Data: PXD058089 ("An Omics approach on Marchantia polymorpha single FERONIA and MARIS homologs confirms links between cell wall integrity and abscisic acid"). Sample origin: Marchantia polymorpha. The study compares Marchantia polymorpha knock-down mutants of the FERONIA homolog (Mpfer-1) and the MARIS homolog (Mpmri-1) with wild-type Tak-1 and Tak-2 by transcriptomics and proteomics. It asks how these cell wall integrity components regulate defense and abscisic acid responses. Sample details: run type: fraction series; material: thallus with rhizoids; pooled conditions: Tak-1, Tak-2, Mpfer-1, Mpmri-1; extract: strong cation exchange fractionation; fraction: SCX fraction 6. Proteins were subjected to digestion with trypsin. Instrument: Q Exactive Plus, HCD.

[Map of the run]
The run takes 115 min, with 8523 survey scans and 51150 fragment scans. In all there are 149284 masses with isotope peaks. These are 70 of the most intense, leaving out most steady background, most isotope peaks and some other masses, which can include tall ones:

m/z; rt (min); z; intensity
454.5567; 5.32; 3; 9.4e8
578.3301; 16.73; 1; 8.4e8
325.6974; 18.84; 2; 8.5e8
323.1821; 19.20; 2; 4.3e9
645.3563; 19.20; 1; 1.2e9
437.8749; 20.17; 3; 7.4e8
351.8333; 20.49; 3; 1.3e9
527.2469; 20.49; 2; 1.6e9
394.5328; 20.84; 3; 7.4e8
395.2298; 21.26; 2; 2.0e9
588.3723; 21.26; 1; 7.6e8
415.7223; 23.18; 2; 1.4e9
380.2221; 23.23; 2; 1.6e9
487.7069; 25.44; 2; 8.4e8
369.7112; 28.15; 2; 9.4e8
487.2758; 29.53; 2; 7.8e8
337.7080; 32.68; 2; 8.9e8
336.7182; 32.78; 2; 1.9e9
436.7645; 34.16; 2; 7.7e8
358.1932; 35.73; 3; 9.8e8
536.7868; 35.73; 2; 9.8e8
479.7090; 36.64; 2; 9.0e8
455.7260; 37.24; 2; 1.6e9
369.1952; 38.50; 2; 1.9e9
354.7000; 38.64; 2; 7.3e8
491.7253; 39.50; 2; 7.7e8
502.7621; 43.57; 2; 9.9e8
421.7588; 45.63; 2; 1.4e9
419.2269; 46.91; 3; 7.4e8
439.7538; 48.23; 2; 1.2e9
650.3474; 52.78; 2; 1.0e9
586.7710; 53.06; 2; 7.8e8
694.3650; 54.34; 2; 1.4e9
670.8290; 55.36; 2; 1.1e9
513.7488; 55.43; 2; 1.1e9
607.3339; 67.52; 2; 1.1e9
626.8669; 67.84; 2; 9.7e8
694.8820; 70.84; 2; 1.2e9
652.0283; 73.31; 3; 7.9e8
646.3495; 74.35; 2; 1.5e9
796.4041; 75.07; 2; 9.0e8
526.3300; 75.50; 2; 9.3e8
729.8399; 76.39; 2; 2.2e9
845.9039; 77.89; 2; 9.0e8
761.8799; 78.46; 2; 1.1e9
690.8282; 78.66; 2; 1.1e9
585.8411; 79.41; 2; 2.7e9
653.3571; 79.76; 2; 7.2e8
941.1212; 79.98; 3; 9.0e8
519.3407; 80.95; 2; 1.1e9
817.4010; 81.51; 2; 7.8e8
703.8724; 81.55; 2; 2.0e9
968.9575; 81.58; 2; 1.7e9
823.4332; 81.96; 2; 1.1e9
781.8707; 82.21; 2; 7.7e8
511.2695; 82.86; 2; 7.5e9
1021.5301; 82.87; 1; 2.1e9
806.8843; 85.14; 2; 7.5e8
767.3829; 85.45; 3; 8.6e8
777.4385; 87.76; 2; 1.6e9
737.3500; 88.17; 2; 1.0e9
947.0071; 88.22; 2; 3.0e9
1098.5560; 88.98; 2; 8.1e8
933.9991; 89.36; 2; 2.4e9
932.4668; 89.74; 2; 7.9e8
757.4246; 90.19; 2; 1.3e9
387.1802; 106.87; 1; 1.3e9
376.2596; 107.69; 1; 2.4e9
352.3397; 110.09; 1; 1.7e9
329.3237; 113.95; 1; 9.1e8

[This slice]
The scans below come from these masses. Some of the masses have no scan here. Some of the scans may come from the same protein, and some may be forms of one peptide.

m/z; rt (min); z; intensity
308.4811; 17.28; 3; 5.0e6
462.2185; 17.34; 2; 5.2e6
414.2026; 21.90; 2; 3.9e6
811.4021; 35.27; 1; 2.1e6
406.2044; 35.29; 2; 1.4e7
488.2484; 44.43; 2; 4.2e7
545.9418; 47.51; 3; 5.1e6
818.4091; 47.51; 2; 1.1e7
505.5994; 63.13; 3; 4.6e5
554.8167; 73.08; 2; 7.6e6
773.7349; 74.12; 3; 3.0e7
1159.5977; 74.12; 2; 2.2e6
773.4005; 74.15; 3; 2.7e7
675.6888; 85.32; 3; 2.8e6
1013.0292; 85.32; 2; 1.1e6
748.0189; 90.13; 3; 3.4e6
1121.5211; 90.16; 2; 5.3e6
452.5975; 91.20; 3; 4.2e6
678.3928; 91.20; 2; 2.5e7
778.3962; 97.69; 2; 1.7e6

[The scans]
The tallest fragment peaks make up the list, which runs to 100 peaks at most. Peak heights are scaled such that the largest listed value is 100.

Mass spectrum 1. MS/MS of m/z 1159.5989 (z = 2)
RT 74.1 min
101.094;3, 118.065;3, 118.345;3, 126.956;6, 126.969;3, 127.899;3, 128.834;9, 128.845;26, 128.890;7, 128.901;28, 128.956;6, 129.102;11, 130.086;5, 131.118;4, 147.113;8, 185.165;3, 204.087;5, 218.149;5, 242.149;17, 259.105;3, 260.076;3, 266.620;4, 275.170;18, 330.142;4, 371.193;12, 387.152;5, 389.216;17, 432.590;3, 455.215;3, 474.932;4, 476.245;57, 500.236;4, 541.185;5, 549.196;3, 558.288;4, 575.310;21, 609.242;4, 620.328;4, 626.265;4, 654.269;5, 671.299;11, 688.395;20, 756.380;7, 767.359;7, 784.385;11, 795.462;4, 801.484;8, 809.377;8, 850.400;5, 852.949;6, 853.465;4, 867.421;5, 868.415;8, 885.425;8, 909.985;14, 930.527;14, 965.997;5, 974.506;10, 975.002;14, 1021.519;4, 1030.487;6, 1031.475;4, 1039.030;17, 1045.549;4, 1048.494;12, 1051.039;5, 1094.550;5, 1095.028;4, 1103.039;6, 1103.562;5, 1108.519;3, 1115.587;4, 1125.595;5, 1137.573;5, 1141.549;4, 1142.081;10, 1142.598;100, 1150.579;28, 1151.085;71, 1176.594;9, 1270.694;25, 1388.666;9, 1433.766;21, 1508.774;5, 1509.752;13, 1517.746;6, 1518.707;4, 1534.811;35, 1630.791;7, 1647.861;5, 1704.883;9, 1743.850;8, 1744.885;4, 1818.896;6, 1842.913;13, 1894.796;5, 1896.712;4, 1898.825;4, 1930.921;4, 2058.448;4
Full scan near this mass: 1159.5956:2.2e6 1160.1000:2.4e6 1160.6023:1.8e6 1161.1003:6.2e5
Fragment ions: 147.113 is y_1 +K | 218.149 is y_2 +A | 275.170 is y_3 +G | 389.216 is y_4 +N | 476.245 is y_5 +S | 575.310 is y_6 +V | 688.395 is y_7 +L | 801.484 is y_8 +I | 930.527 is y_9 +E | 1045.549 is y_10 +D | 1142.598 is y_11 +P | 1270.694 is y_12 +K | 1433.766 is y_13 +Y | 1534.811 is y_14 +T | 852.949 is y_16 2+ +GL | 909.985 is y_17 2+ +N | 974.506 is y_18 2+ +E | 1039.030 is y_19 2+ +E | 1103.039 is y_20 2+ +Q | 242.149 is b_2 +LQ | 371.193 is b_3 +E | 500.236 is b_4 +E | 671.299 is b_6 +NG | 784.385 is b_7 +L | 885.425 is b_8 +T | 1048.494 is b_9 +Y | 1176.594 is b_10 +K | 1388.666 is b_12 +PD | 1630.791 is b_14 +EI | 1743.850 is b_15 +L | 1842.913 is b_16 +V | 1051.039 is b_19 2+ +SNG | 129.102 is y_1-H2O | 130.086 is y_1-NH3 | 558.288 is y_6-NH3 | 1125.595 is y_11-NH3 | 965.997 is y_18-NH3 2+ | 1094.550 is y_20-NH3 2+ | 654.269 is b_6-NH3 | 767.359 is b_7-NH3 | 867.421 is b_8-H2O | 868.415 is b_8-NH3 | 1030.487 is b_9-H2O | 1031.475 is b_9-NH3 | 1150.579 is precursor-H2O 2+ | 1151.085 is precursor-NH3 2+ | 259.105 is internal-SNG | 330.142 is internal-SNGA | 387.152 is internal-QEE | 455.215 is internal-PDEI | 975.002 is y_18 2+ isotope
Sequence: LQEENGLTYKPDEILVSNGAK [high, 99%]

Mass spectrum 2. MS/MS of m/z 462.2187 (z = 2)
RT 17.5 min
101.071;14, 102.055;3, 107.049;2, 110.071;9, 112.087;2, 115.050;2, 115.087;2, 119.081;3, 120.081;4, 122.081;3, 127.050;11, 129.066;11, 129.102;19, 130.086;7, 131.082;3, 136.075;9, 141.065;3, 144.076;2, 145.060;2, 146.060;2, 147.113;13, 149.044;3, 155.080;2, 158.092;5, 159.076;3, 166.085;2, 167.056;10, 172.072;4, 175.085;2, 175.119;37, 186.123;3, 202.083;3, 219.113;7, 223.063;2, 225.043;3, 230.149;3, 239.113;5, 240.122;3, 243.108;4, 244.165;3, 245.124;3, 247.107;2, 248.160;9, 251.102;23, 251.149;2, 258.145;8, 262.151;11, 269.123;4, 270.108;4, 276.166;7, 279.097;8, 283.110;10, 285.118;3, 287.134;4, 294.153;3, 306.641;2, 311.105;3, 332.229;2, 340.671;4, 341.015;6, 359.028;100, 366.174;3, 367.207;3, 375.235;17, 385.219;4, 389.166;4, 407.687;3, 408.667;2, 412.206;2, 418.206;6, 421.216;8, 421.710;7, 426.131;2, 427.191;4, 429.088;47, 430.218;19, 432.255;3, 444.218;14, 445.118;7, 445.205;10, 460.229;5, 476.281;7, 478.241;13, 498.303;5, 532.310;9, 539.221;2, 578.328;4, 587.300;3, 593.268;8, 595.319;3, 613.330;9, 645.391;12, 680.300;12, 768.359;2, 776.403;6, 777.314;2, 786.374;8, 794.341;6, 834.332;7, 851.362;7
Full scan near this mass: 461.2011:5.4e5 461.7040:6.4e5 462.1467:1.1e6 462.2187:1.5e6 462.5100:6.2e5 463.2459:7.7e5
Fragment ions: 147.113 is y_1 +K | 248.160 is y_2 +T | 385.219 is y_3 +H | 498.303 is y_4 +I | 613.330 is y_5 +D | 776.403 is y_6 +Y | 311.105 is b_2 +M(ox)Y | 426.131 is b_3 +D | 539.221 is b_4 +I | 777.314 is b_6 +HT | 389.166 is b_6 2+ | 129.102 is y_1-H2O | 130.086 is y_1-NH3 | 230.149 is y_2-H2O | 367.207 is y_3-H2O | 595.319 is y_5-H2O | 247.107 is b_2-CH4SO | 283.110 is a_2 | 430.218 is precursor-CH4SO 2+ | 110.071 is imm. H | 136.075 is imm. Y
Sequence: M(ox)YDIHTK [fairly high, 90%]

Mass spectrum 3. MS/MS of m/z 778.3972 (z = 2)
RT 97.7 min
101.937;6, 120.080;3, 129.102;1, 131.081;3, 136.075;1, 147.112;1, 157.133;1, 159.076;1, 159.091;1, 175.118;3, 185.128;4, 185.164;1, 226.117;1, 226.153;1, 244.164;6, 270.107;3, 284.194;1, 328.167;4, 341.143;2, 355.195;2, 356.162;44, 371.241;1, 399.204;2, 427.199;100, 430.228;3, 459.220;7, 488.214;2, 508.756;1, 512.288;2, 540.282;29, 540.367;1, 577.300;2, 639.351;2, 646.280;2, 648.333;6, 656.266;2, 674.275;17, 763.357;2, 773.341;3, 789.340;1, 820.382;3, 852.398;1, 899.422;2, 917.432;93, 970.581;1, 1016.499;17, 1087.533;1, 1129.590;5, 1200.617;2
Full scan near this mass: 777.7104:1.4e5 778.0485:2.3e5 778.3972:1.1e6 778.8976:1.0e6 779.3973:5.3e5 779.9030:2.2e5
Fragment ions: 147.112 is y_1 +K | 244.164 is y_2 +P | 430.228 is y_4 +GE | 577.300 is y_5 +F | 648.333 is y_6 +A | 763.357 is y_7 +D | 820.382 is y_8 +G | 917.432 is y_9 +P | 459.220 is y_9 2+ | 1016.499 is y_10 +V | 508.756 is y_10 2+ | 1129.590 is y_11 +L | 1200.617 is y_12 +A | 356.162 is b_3 +C(pyrocam)LV | 427.199 is b_4 +A | 540.282 is b_5 +L | 639.351 is b_6 +V | 129.102 is y_1-H2O | 226.153 is y_2-H2O | 355.195 is y_3-H2O | 899.422 is y_9-H2O | 328.167 is a_3 | 399.204 is a_4 | 512.288 is a_5 | 157.133 is internal-AL-CO | 185.128 is internal-AL | 270.107 is internal-PGD | 284.194 is internal-LVA | 341.143 is internal-PGDA | 488.214 is internal-PGDAF | 120.080 is imm. F
Sequence: C(pyrocam)LVALVPGDAFGEPK [medium, 70%]

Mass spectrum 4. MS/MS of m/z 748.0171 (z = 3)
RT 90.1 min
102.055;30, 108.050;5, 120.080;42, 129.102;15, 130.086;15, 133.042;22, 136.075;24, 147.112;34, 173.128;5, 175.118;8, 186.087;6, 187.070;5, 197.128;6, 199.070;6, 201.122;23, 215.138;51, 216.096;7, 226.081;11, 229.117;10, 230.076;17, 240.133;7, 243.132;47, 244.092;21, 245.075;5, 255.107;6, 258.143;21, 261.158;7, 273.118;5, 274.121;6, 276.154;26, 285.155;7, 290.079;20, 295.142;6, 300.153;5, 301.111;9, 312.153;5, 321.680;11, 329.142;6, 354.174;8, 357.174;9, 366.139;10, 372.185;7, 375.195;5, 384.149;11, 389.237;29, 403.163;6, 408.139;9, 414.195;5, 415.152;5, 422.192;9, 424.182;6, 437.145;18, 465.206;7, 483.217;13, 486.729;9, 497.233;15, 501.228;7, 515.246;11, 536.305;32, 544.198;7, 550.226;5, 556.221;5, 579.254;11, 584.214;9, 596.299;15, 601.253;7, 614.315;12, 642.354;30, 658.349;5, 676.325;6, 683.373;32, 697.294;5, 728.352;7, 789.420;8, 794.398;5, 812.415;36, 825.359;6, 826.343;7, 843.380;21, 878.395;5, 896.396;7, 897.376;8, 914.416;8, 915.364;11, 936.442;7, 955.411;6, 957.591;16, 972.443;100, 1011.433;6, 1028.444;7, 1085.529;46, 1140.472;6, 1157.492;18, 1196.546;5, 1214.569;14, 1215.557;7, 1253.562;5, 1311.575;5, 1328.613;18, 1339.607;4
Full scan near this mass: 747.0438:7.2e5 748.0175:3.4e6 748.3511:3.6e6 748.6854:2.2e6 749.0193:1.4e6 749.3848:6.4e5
Fragment ions: 147.112 is y_1 +K | 276.154 is y_2 +E | 389.237 is y_3 +L | 536.305 is y_4 +F | 683.373 is y_5 +F | 812.415 is y_6 +E | 972.443 is y_7 +C(cam) | 486.729 is y_7 2+ | 1085.529 is y_8 +L | 1214.569 is y_9 +E | 1328.613 is y_10 +N | 243.132 is b_2 +IE | 300.153 is b_3 +G | 357.174 is b_4 +G | 414.195 is b_5 +G | 515.246 is b_6 +T | 614.315 is b_7 +V | 728.352 is b_8 +N | 843.380 is b_9 +D | 914.416 is b_10 +A | 1157.492 is b_12 +NE | 129.102 is y_1-H2O | 130.086 is y_1-NH3 | 258.143 is y_2-H2O | 794.398 is y_6-H2O | 955.411 is y_7-NH3 | 1311.575 is y_10-NH3 | 497.233 is b_6-H2O | 596.299 is b_7-H2O | 1011.433 is b_11-NH3 | 1140.472 is b_12-NH3 | 1253.562 is b_13-NH3 | 215.138 is a_2 | 173.128 is internal-TV-CO | 186.087 is internal-AN | 187.070 is internal-EG | 201.122 is internal-TV | 216.096 is internal-GGT | 226.081 is internal-NE-H2O | 230.076 is internal-ND | 244.092 is internal-NE | 261.158 is internal-FL | 273.118 is internal-GGGT | 274.121 is internal-LC(cam) | 290.079 is internal-C(cam)E | 295.142 is internal-FF | 301.111 is internal-NDA | 329.142 is internal-VND | 372.185 is internal-GTVN | 403.163 is internal-ELC(cam) | 415.152 is internal-NDAN | 424.182 is internal-EFF | 437.145 is internal-C(cam)EF | 550.226 is internal-LC(cam)EF | 584.214 is internal-C(cam)EFF | 102.055 is imm. E | 120.080 is imm. F | 133.042 is imm. C(cam)
Sequence: IEGGGTVNDANELC(cam)EFFLEK [high, 99%]

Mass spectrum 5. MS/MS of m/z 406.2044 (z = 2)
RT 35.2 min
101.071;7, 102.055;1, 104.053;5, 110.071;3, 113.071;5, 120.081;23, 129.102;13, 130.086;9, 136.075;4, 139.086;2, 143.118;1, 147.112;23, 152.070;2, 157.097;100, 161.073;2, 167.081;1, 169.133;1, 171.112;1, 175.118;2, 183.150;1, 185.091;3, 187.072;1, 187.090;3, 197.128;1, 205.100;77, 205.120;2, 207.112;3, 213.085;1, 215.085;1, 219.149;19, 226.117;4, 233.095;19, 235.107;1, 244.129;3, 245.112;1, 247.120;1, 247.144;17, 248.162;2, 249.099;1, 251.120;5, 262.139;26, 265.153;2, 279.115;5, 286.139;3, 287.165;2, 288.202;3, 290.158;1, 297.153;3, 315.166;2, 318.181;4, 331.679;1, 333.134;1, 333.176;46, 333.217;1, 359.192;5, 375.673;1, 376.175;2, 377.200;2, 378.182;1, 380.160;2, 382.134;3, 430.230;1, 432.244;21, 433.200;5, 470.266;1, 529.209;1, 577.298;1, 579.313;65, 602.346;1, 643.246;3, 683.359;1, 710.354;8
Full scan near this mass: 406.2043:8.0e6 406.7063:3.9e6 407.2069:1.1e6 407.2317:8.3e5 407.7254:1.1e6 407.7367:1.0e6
Fragment ions: 147.112 is y_1 +K | 262.139 is y_2 +D | 333.176 is y_3 +A | 432.244 is y_4 +V | 579.313 is y_5 +F | 290.158 is y_5 2+ | 710.354 is y_6 +M | 233.095 is b_2 +TM | 380.160 is b_3 +F | 129.102 is y_1-H2O | 130.086 is y_1-NH3 | 244.129 is y_2-H2O | 245.112 is y_2-NH3 | 315.166 is y_3-H2O | 215.085 is b_2-H2O | 205.100 is a_2 | 143.118 is internal-VA-CO | 171.112 is internal-VA | 187.072 is internal-AD | 219.149 is internal-FV-CO | 247.144 is internal-FV | 251.120 is internal-MF-CO | 279.115 is internal-MF | 286.139 is internal-VAD | 318.181 is internal-FVA | 378.182 is internal-MFV | 104.053 is imm. M | 120.081 is imm. F
Sequence: TMFVADK [high, 99%]

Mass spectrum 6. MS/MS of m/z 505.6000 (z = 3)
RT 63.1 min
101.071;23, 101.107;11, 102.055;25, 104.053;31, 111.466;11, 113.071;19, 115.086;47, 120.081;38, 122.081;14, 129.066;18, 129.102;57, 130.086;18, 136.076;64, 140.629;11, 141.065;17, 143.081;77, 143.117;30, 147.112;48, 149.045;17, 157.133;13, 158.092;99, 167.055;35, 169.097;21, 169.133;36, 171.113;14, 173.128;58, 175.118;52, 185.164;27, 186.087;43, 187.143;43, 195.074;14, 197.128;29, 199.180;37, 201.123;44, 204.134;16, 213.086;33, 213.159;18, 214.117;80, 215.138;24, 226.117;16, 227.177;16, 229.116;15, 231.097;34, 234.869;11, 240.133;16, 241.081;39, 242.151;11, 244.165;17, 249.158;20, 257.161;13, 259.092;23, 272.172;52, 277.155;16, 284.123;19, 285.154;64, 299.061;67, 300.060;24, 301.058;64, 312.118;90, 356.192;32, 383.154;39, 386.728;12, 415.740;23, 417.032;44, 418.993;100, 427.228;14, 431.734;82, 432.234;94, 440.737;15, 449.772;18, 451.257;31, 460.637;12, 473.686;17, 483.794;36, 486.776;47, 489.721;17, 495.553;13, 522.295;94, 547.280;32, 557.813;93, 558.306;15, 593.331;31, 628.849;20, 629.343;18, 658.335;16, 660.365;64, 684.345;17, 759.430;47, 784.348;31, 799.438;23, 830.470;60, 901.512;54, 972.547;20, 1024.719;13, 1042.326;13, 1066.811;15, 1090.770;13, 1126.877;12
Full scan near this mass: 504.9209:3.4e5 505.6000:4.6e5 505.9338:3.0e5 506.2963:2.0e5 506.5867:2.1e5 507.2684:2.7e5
Fragment ions: 175.118 is y_1 +R | 547.280 is y_4 +DKE | 660.365 is y_5 +L | 759.430 is y_6 +V | 830.470 is y_7 +A | 415.740 is y_7 2+ | 901.512 is y_8 +A | 451.257 is y_8 2+ | 972.547 is y_9 +A | 486.776 is y_9 2+ | 522.295 is y_10 2+ +A | 557.813 is y_11 2+ +A | 593.331 is y_12 2+ +A | 628.849 is y_13 2+ +A | 259.092 is b_2 +EE | 158.092 is y_1-NH3 | 241.081 is b_2-H2O | 312.118 is b_3-H2O | 383.154 is b_4-H2O | 102.055 is a_1 | 231.097 is a_2 | 214.117 is internal-AAA | 242.151 is internal-AAV | 285.154 is internal-AAAA | 101.107 is imm. K
Sequence: EEAAAAAAAVLDKER [high, 99%]

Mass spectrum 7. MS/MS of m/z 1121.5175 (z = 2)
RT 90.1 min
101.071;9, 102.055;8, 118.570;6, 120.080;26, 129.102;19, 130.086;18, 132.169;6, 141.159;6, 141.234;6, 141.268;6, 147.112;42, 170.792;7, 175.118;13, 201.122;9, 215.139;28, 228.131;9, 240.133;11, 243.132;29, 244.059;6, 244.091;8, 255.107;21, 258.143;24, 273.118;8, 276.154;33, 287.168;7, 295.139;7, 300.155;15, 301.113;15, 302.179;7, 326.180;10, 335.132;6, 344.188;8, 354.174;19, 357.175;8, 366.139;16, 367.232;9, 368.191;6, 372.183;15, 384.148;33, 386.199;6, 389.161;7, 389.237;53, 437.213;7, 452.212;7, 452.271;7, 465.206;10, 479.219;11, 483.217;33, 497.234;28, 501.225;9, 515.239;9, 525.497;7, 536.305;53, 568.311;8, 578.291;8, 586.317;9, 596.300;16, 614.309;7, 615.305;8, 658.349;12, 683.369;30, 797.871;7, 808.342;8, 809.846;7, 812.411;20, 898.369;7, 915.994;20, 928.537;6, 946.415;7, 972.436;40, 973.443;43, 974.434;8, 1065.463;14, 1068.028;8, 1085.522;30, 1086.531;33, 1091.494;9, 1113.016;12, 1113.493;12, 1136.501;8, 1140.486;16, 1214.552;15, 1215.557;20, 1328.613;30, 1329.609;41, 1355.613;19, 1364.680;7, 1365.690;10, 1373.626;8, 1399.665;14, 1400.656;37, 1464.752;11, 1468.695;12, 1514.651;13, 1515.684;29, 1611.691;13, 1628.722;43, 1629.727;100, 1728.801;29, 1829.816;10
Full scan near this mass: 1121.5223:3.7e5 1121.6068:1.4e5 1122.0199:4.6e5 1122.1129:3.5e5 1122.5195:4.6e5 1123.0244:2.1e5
Same neutral mass as scan 4, at another charge and at about the same time. Shared peaks include that scan's y_3, y_4, y_5, y_6, y_7, y_8, y_9 and y_10.
Fragment ions: 147.112 is y_1 +K | 276.154 is y_2 +E | 389.237 is y_3 +L | 536.305 is y_4 +F | 683.369 is y_5 +F | 812.411 is y_6 +E | 972.436 is y_7 +C(cam) | 1085.522 is y_8 +L | 1214.552 is y_9 +E | 1328.613 is y_10 +N | 1399.665 is y_11 +A | 1514.651 is y_12 +D | 1628.722 is y_13 +N | 243.132 is b_2 +IE | 300.155 is b_3 +G | 357.175 is b_4 +G | 515.239 is b_6 +GT | 614.309 is b_7 +V | 129.102 is y_1-H2O | 130.086 is y_1-NH3 | 258.143 is y_2-H2O | 1611.691 is y_13-NH3 | 497.234 is b_6-H2O | 596.300 is b_7-H2O | 1140.486 is b_12-NH3 | 215.139 is a_2 | 586.317 is a_7 | 1113.016 is precursor-NH3 2+ | 244.091 is internal-EGG | 273.118 is internal-GGGT | 301.113 is internal-NDA | 372.183 is internal-GTVN | 102.055 is imm. E | 120.080 is imm. F | 973.443 is y_7 isotope | 1086.531 is y_8 isotope | 1215.557 is y_9 isotope | 1329.609 is y_10 isotope
Sequence: IEGGGTVNDANELC(cam)EFFLEK [high, 99%]

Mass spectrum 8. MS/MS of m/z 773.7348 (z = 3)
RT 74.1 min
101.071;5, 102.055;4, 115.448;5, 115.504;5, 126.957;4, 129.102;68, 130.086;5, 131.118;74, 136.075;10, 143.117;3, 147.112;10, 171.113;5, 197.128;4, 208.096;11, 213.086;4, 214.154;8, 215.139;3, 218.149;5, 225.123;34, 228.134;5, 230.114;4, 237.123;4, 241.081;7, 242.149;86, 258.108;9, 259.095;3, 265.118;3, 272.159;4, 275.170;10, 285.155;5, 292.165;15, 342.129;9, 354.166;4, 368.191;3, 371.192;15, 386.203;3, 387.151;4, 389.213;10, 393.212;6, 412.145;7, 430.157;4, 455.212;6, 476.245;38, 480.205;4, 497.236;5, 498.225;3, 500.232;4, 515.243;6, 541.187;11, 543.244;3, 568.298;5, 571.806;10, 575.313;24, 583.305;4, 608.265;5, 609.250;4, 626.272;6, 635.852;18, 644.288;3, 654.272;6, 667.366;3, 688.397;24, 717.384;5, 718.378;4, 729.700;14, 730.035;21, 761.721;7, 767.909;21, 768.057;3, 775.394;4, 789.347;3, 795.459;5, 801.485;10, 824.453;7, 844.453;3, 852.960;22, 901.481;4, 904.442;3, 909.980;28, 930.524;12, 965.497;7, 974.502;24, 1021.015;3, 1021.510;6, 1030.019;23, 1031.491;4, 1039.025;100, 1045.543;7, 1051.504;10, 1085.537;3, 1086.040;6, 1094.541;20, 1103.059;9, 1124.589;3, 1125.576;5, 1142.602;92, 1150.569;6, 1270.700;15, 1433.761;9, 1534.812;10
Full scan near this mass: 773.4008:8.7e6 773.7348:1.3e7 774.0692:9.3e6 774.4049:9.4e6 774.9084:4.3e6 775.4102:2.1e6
Fragment ions: 147.112 is y_1 +K | 218.149 is y_2 +A | 275.170 is y_3 +G | 389.213 is y_4 +N | 476.245 is y_5 +S | 575.313 is y_6 +V | 688.397 is y_7 +L | 801.485 is y_8 +I | 930.524 is y_9 +E | 1045.543 is y_10 +D | 1142.602 is y_11 +P | 571.806 is y_11 2+ | 1270.700 is y_12 +K | 635.852 is y_12 2+ | 1433.761 is y_13 +Y | 717.384 is y_13 2+ | 1534.812 is y_14 +T | 767.909 is y_14 2+ | 824.453 is y_15 2+ +L | 852.960 is y_16 2+ +G | 909.980 is y_17 2+ +N | 974.502 is y_18 2+ +E | 1039.025 is y_19 2+ +E | 1103.059 is y_20 2+ +Q | 242.149 is b_2 +LQ | 371.192 is b_3 +E | 500.232 is b_4 +E | 965.497 is b_17 2+ | 129.102 is y_1-H2O | 130.086 is y_1-NH3 | 230.114 is y_5-NH3 2+ | 1124.589 is y_11-H2O | 1125.576 is y_11-NH3 | 844.453 is y_16-NH3 2+ | 1030.019 is y_19-H2O 2+ | 1094.541 is y_20-NH3 2+ | 225.123 is b_2-NH3 | 354.166 is b_3-NH3 | 654.272 is b_6-NH3 | 214.154 is a_2 | 143.117 is internal-GL-CO | 171.113 is internal-GL | 197.128 is internal-LT-H2O | 213.086 is internal-PD | 215.139 is internal-LT | 237.123 is internal-TY-CO | 258.108 is internal-QE | 265.118 is internal-TY | 272.159 is internal-GLT | 285.155 is internal-NGL | 292.165 is internal-YK | 342.129 is internal-PDE | 386.203 is internal-NGLT | 387.151 is internal-QEE | 393.212 is internal-TYK | 430.157 is internal-EENG | 455.212 is internal-PDEI | 568.298 is internal-PDEIL | 667.366 is internal-PDEILV | 101.071 is imm. Q | 102.055 is imm. E | 136.075 is imm. Y
Sequence: LQEENGLTYKPDEILVSNGAK picked at isotope +1 [high, 99%]

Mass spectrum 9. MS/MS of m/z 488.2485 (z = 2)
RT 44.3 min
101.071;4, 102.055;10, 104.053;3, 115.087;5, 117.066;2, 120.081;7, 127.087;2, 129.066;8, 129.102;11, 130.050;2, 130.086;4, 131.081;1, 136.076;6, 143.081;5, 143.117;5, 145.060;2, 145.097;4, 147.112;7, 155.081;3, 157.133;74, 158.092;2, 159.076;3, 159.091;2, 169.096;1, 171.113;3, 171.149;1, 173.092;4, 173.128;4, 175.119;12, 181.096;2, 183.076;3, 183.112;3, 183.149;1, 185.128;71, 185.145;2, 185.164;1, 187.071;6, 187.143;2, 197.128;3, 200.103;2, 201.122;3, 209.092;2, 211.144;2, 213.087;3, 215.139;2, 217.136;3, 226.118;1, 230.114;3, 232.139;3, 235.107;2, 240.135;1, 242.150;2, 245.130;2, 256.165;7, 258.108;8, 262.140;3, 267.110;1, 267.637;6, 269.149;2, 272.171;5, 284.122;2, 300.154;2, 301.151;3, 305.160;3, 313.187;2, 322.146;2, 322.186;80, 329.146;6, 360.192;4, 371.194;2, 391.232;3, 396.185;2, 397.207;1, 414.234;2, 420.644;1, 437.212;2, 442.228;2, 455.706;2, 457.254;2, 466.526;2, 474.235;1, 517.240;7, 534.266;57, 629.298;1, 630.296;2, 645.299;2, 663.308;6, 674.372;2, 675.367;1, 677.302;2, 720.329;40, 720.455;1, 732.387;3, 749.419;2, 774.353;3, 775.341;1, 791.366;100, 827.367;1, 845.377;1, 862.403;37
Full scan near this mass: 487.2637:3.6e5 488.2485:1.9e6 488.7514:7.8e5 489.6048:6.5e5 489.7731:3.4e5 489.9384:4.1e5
Fragment ions: 175.119 is y_1 +R | 322.186 is y_2 +F | 437.212 is y_3 +D | 534.266 is y_4 +P | 267.637 is y_4 2+ | 663.308 is y_5 +E | 720.329 is y_6 +G | 791.366 is y_7 +A | 396.185 is y_7 2+ | 862.403 is y_8 +A | 185.128 is b_2 +LA | 256.165 is b_3 +A | 313.187 is b_4 +G | 442.228 is b_5 +E | 158.092 is y_1-NH3 | 305.160 is y_2-NH3 | 517.240 is y_4-NH3 | 645.299 is y_5-H2O | 845.377 is y_8-NH3 | 157.133 is a_2 | 414.234 is a_5 | 101.071 is internal-AG-CO | 115.087 is internal-AA-CO | 129.066 is internal-AG | 143.081 is internal-AA | 159.076 is internal-GE-CO | 187.071 is internal-GE | 200.103 is internal-AAG | 213.087 is internal-PD | 258.108 is internal-AGE | 284.122 is internal-GEP | 329.146 is internal-AAGE | 102.055 is imm. E | 120.081 is imm. F
Sequence: LAAGEPDFR [high, 99%]

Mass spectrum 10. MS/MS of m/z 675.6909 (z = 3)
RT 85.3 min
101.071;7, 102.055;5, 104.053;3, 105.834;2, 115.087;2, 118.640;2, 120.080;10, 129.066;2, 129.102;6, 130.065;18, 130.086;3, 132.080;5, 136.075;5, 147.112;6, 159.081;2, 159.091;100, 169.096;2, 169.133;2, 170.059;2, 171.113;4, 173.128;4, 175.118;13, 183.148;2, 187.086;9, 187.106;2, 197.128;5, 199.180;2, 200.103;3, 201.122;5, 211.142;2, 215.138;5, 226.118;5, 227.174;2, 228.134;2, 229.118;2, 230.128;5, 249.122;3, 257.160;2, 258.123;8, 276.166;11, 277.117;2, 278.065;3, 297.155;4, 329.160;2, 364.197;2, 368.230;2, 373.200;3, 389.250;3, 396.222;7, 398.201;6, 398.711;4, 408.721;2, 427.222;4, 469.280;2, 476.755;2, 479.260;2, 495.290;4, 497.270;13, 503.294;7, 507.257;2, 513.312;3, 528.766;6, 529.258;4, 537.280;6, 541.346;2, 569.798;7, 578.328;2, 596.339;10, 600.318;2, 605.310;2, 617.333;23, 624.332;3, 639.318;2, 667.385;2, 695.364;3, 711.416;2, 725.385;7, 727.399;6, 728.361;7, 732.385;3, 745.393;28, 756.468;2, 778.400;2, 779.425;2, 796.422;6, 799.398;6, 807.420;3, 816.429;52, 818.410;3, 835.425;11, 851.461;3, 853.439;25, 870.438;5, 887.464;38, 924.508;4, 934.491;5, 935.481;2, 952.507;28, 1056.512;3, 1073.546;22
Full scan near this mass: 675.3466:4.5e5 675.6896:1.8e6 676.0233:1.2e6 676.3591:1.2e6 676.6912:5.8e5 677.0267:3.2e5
Fragment ions: 175.118 is y_1 +R | 276.166 is y_2 +T | 389.250 is y_3 +L | 503.294 is y_4 +N | 617.333 is y_5 +N | 745.393 is y_6 +Q | 373.200 is y_6 2+ | 816.429 is y_7 +A | 408.721 is y_7 2+ | 887.464 is y_8 +A | 1073.546 is y_9 +W | 537.280 is y_9 2+ | 398.201 is b_4 | 497.270 is b_5 +V | 596.339 is b_6 +V | 725.385 is b_7 +E | 796.422 is b_8 +A | 853.439 is b_9 +G | 952.507 is b_10 +V | 728.361 is y_6-NH3 | 364.197 is y_6-H2O 2+ | 799.398 is y_7-NH3 | 870.438 is y_8-NH3 | 1056.512 is y_9-NH3 | 528.766 is y_9-NH3 2+ | 479.260 is b_5-H2O | 578.328 is b_6-H2O | 778.400 is b_8-H2O | 835.425 is b_9-H2O | 934.491 is b_10-H2O | 935.481 is b_10-NH3 | 171.113 is a_2 | 924.508 is a_10 | 129.066 is internal-AG | 197.128 is internal-LT-H2O | 200.103 is internal-QA | 201.122 is internal-VE-CO | 215.138 is internal-LT | 226.118 is internal-PQ | 228.134 is internal-NL | 229.118 is internal-VE | 230.128 is internal-WA-CO | 258.123 is internal-WA | 297.155 is internal-PQA | 329.160 is internal-WAA | 396.222 is internal-PQAV | 495.290 is internal-PQAVV | 624.332 is internal-PQAVVE | 101.071 is imm. Q | 102.055 is imm. E | 159.091 is imm. W
Sequence: TPQAVVEAGVWAAQNNLTR [high, 99%]

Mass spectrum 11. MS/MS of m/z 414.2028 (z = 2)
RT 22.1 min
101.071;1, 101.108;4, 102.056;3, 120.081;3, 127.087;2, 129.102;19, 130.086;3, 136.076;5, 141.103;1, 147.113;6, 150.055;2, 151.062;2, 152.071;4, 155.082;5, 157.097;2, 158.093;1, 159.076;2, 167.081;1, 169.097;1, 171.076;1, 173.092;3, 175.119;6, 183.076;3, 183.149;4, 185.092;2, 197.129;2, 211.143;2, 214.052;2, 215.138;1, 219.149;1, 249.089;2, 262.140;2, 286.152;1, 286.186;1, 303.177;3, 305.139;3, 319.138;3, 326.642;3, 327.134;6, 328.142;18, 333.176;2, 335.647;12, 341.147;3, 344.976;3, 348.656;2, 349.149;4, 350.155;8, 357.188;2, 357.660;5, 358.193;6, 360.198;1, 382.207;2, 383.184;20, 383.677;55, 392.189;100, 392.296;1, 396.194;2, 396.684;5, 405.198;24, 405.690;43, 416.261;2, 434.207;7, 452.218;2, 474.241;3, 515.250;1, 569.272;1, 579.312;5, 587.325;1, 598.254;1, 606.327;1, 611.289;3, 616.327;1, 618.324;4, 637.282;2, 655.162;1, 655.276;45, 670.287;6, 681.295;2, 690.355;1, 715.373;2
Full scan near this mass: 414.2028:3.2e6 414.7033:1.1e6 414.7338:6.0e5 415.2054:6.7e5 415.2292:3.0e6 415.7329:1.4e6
Relative to scan 5, this peptide measures about 16.00 Da heavier. Shared peaks include that scan's y_1, y_2, y_3 and y_5. Shifted by that mass: that scan's b_2 to 249.089.
Fragment ions: 147.113 is y_1 +K | 262.140 is y_2 +D | 333.176 is y_3 +A | 579.312 is y_5 +FV | 249.089 is b_2 +TM(ox) | 681.295 is b_6 | 129.102 is y_1-H2O | 130.086 is y_1-NH3 | 185.092 is b_2-CH4SO | 405.198 is precursor-H2O 2+ | 405.690 is precursor-NH3 2+ | 101.108 is imm. K | 120.081 is imm. F
Sequence: TM(ox)FVADK [fairly high, 90%]

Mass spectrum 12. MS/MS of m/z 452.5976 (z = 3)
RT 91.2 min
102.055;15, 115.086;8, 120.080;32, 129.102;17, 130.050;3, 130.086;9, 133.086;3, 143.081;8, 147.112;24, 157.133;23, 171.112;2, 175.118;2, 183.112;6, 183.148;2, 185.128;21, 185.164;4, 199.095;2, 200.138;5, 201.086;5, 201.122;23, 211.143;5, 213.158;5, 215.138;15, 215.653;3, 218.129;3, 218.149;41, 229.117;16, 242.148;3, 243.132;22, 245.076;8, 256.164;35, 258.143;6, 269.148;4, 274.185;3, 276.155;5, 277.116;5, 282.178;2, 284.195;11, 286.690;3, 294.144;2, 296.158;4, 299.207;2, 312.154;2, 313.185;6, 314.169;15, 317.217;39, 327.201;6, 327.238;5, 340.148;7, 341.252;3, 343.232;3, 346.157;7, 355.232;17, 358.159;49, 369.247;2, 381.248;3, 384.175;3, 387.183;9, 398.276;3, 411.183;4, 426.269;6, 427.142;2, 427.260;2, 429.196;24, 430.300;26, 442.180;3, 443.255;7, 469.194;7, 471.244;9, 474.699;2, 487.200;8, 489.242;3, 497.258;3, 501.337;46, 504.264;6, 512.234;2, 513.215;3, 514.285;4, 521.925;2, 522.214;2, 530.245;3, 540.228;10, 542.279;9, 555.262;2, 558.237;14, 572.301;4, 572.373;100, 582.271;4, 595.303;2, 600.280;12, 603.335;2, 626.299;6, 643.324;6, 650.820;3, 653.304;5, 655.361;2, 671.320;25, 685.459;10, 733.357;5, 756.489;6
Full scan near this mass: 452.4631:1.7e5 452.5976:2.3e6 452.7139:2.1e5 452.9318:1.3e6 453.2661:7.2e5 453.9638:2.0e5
Fragment ions: 147.112 is y_1 +K | 218.149 is y_2 +A | 317.217 is y_3 +V | 430.300 is y_4 +I | 215.653 is y_4 2+ | 501.337 is y_5 +A | 572.373 is y_6 +A | 286.690 is y_6 2+ | 685.459 is y_7 +I | 343.232 is y_7 2+ | 756.489 is y_8 +A | 243.132 is b_2 +LE | 358.159 is b_3 +D | 471.244 is b_4 +L | 600.280 is b_5 +E | 671.320 is b_6 +A | 129.102 is y_1-H2O | 130.086 is y_1-NH3 | 200.138 is y_2-H2O | 201.122 is y_2-NH3 | 299.207 is y_3-H2O | 340.148 is b_3-H2O | 582.271 is b_5-H2O | 653.304 is b_6-H2O | 215.138 is a_2 | 643.324 is a_6 | 115.086 is internal-AA-CO | 143.081 is internal-AA | 157.133 is internal-AI-CO | 171.112 is internal-VA | 185.128 is internal-AI | 185.164 is internal-IV-CO | 201.086 is internal-EA | 213.158 is internal-IV | 229.117 is internal-DL | 245.076 is internal-ED | 256.164 is internal-AIA | 284.195 is internal-AIV | 296.158 is internal-LEA-H2O | 314.169 is internal-LEA | 327.201 is internal-AIAA | 355.232 is internal-AAIV | 369.247 is internal-IAAI | 429.196 is internal-DLEA | 487.200 is internal-EDLE | 102.055 is imm. E
Sequence: LEDLEAIAAIVAK [high, 99%]

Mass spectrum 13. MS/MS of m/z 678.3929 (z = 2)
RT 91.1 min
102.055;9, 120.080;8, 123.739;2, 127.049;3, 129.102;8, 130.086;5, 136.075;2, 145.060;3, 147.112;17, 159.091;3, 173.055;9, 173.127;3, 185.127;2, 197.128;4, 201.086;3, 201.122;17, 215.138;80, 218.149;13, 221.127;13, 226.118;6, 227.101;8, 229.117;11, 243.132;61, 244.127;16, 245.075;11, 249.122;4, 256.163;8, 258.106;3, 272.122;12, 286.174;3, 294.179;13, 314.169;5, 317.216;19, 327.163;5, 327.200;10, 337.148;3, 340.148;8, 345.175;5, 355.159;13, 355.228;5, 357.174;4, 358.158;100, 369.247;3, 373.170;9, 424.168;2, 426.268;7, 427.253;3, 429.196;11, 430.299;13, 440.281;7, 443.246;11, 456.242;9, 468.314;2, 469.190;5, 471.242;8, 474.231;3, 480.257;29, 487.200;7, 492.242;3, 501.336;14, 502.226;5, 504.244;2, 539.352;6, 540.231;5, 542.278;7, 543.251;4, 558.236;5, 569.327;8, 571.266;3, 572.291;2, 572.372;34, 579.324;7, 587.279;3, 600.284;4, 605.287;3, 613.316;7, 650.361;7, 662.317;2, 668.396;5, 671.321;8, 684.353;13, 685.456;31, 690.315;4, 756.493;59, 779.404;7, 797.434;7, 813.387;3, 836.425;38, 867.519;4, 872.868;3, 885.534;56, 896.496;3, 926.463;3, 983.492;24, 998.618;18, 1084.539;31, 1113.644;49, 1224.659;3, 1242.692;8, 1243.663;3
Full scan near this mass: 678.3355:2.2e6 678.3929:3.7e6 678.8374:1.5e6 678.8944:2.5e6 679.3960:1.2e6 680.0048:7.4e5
Same neutral mass as scan 12, in a different charge state and at about the same time. Recurring here: scan 12's y_1, y_2, y_3, y_4, y_5, y_6, y_7 and y_8.
Fragment ions: 147.112 is y_1 +K | 218.149 is y_2 +A | 317.216 is y_3 +V | 430.299 is y_4 +I | 501.336 is y_5 +A | 572.372 is y_6 +A | 685.456 is y_7 +I | 756.493 is y_8 +A | 885.534 is y_9 +E | 998.618 is y_10 +L | 1113.644 is y_11 +D | 1242.692 is y_12 +E | 243.132 is b_2 +LE | 358.158 is b_3 +D | 471.242 is b_4 +L | 600.284 is b_5 +E | 671.321 is b_6 +A | 129.102 is y_1-H2O | 130.086 is y_1-NH3 | 201.122 is y_2-NH3 | 867.519 is y_9-H2O | 340.148 is b_3-H2O | 215.138 is a_2 | 443.246 is a_4 | 572.291 is a_5 | 185.127 is internal-AI | 201.086 is internal-EA | 229.117 is internal-DL | 245.075 is internal-ED | 256.163 is internal-AIA | 314.169 is internal-LEA | 327.200 is internal-AIAA | 369.247 is internal-IAAI | 427.253 is internal-LEAI | 429.196 is internal-DLEA | 487.200 is internal-EDLE | 102.055 is imm. E
Sequence: LEDLEAIAAIVAK [high, 99%]

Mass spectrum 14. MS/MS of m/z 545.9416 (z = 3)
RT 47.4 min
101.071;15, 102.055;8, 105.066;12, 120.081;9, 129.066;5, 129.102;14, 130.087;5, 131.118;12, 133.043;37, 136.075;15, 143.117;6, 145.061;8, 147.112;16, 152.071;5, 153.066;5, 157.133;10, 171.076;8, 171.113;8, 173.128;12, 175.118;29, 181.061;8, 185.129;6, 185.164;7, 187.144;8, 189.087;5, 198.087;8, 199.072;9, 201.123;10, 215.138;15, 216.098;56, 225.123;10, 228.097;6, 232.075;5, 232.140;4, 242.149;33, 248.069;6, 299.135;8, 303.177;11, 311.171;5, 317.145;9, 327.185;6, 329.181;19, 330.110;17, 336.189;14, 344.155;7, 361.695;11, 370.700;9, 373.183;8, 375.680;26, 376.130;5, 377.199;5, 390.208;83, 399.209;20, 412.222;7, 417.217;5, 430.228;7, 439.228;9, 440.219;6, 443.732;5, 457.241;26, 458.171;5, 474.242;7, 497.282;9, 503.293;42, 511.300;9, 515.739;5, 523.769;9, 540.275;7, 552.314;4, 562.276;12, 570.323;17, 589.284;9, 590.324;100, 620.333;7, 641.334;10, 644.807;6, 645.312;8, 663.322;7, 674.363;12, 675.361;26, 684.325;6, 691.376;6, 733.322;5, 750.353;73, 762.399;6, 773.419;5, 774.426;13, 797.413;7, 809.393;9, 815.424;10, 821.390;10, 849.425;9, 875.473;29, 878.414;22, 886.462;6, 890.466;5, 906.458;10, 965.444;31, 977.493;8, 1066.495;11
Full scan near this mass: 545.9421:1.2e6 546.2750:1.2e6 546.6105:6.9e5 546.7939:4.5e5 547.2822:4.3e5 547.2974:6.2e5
Fragment ions: 175.118 is y_1 +R | 303.177 is y_2 +Q | 390.208 is y_3 +S | 503.293 is y_4 +I | 590.324 is y_5 +S | 750.353 is y_6 +C(cam) | 375.680 is y_6 2+ | 821.390 is y_7 +A | 878.414 is y_8 +G | 965.444 is y_9 +S | 1066.495 is y_10 +T | 242.149 is b_2 +IQ | 329.181 is b_3 +S | 457.241 is b_4 +Q | 570.323 is b_5 +I | 815.424 is b_8 +TSG | 886.462 is b_9 +A | 373.183 is y_3-NH3 | 733.322 is y_6-NH3 | 645.312 is y_12-H2O 2+ | 225.123 is b_2-NH3 | 311.171 is b_3-H2O | 439.228 is b_4-H2O | 552.314 is b_5-H2O | 797.413 is b_8-H2O | 129.066 is internal-GA | 145.061 is internal-SG | 171.076 is internal-TS-H2O | 173.128 is internal-SI-CO | 187.144 is internal-IT-CO | 189.087 is internal-TS | 198.087 is internal-QS-H2O | 201.123 is internal-SI | 215.138 is internal-IT | 216.098 is internal-QS | 232.075 is internal-AC(cam) | 248.069 is internal-C(cam)S | 317.145 is internal-TSGA | 344.155 is internal-QSQ | 376.130 is internal-SGAC(cam) | 430.228 is internal-SQIT | 101.071 is imm. Q | 133.043 is imm. C(cam)
Sequence: IQSQITSGAC(cam)SISQR [high, 99%]

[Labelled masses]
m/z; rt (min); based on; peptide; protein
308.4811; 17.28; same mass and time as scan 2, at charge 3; M(ox)YDIHTK; Large ribosomal subunit protein uL23 N-terminal domain-containing protein (A0A176WA95)
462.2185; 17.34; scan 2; M(ox)YDIHTK; Large ribosomal subunit protein uL23 N-terminal domain-containing protein (A0A176WA95)
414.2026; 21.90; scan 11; TM(ox)FVADK; Aminotransferase class I/classII large domain-containing protein (A0AAF6BKP3)
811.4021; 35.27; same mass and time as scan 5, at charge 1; TMFVADK; Aminotransferase class I/classII large domain-containing protein (A0AAF6BKP3)
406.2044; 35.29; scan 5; TMFVADK; Aminotransferase class I/classII large domain-containing protein (A0AAF6BKP3)
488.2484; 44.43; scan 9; LAAGEPDFR; Aminotransferase class I/classII large domain-containing protein (A0AAF6BKP3)
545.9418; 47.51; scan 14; IQSQITSGAC(cam)SISQR; Aminotransferase class I/classII large domain-containing protein (A0AAF6BKP3)
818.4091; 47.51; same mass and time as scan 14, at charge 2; IQSQITSGAC(cam)SISQR; Aminotransferase class I/classII large domain-containing protein (A0AAF6BKP3)
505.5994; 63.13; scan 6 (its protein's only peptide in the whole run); EEAAAAAAAVLDKER; CCHC-type domain-containing protein (A0A176WTJ7) (rests on one peptide)
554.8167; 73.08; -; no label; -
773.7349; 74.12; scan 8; LQEENGLTYKPDEILVSNGAK picked at isotope +1; Aminotransferase class I/classII large domain-containing protein (A0AAF6BKP3)
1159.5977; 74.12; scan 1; LQEENGLTYKPDEILVSNGAK; Aminotransferase class I/classII large domain-containing protein (A0AAF6BKP3)
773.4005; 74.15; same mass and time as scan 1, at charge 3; LQEENGLTYKPDEILVSNGAK; Aminotransferase class I/classII large domain-containing protein (A0AAF6BKP3)
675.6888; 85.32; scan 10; TPQAVVEAGVWAAQNNLTR; Aminotransferase class I/classII large domain-containing protein (A0AAF6BKP3)
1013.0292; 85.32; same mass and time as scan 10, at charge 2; TPQAVVEAGVWAAQNNLTR; Aminotransferase class I/classII large domain-containing protein (A0AAF6BKP3)
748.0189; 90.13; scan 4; IEGGGTVNDANELC(cam)EFFLEK; Aminotransferase class I/classII large domain-containing protein (A0AAF6BKP3)
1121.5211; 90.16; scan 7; IEGGGTVNDANELC(cam)EFFLEK; Aminotransferase class I/classII large domain-containing protein (A0AAF6BKP3)
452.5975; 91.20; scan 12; LEDLEAIAAIVAK; Aminotransferase class I/classII large domain-containing protein (A0AAF6BKP3)
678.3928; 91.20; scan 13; LEDLEAIAAIVAK; Aminotransferase class I/classII large domain-containing protein (A0AAF6BKP3)
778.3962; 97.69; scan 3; C(pyrocam)LVALVPGDAFGEPK (uncertain); Aminotransferase class I/classII large domain-containing protein (A0AAF6BKP3), if the peptide is right

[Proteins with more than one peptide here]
- Scans 1, 4, 5, 7, 8, 9, 10, 11, 12, 13 and 14: 7 peptides of Aminotransferase class I/classII large domain-containing protein (Mp_5g21220, A0AAF6BKP3). These scans cover residues 238-244, 258-285, 303-323, 405-417, 485-499 and 562-581 of its 633 residues. Scan 3 may belong here too.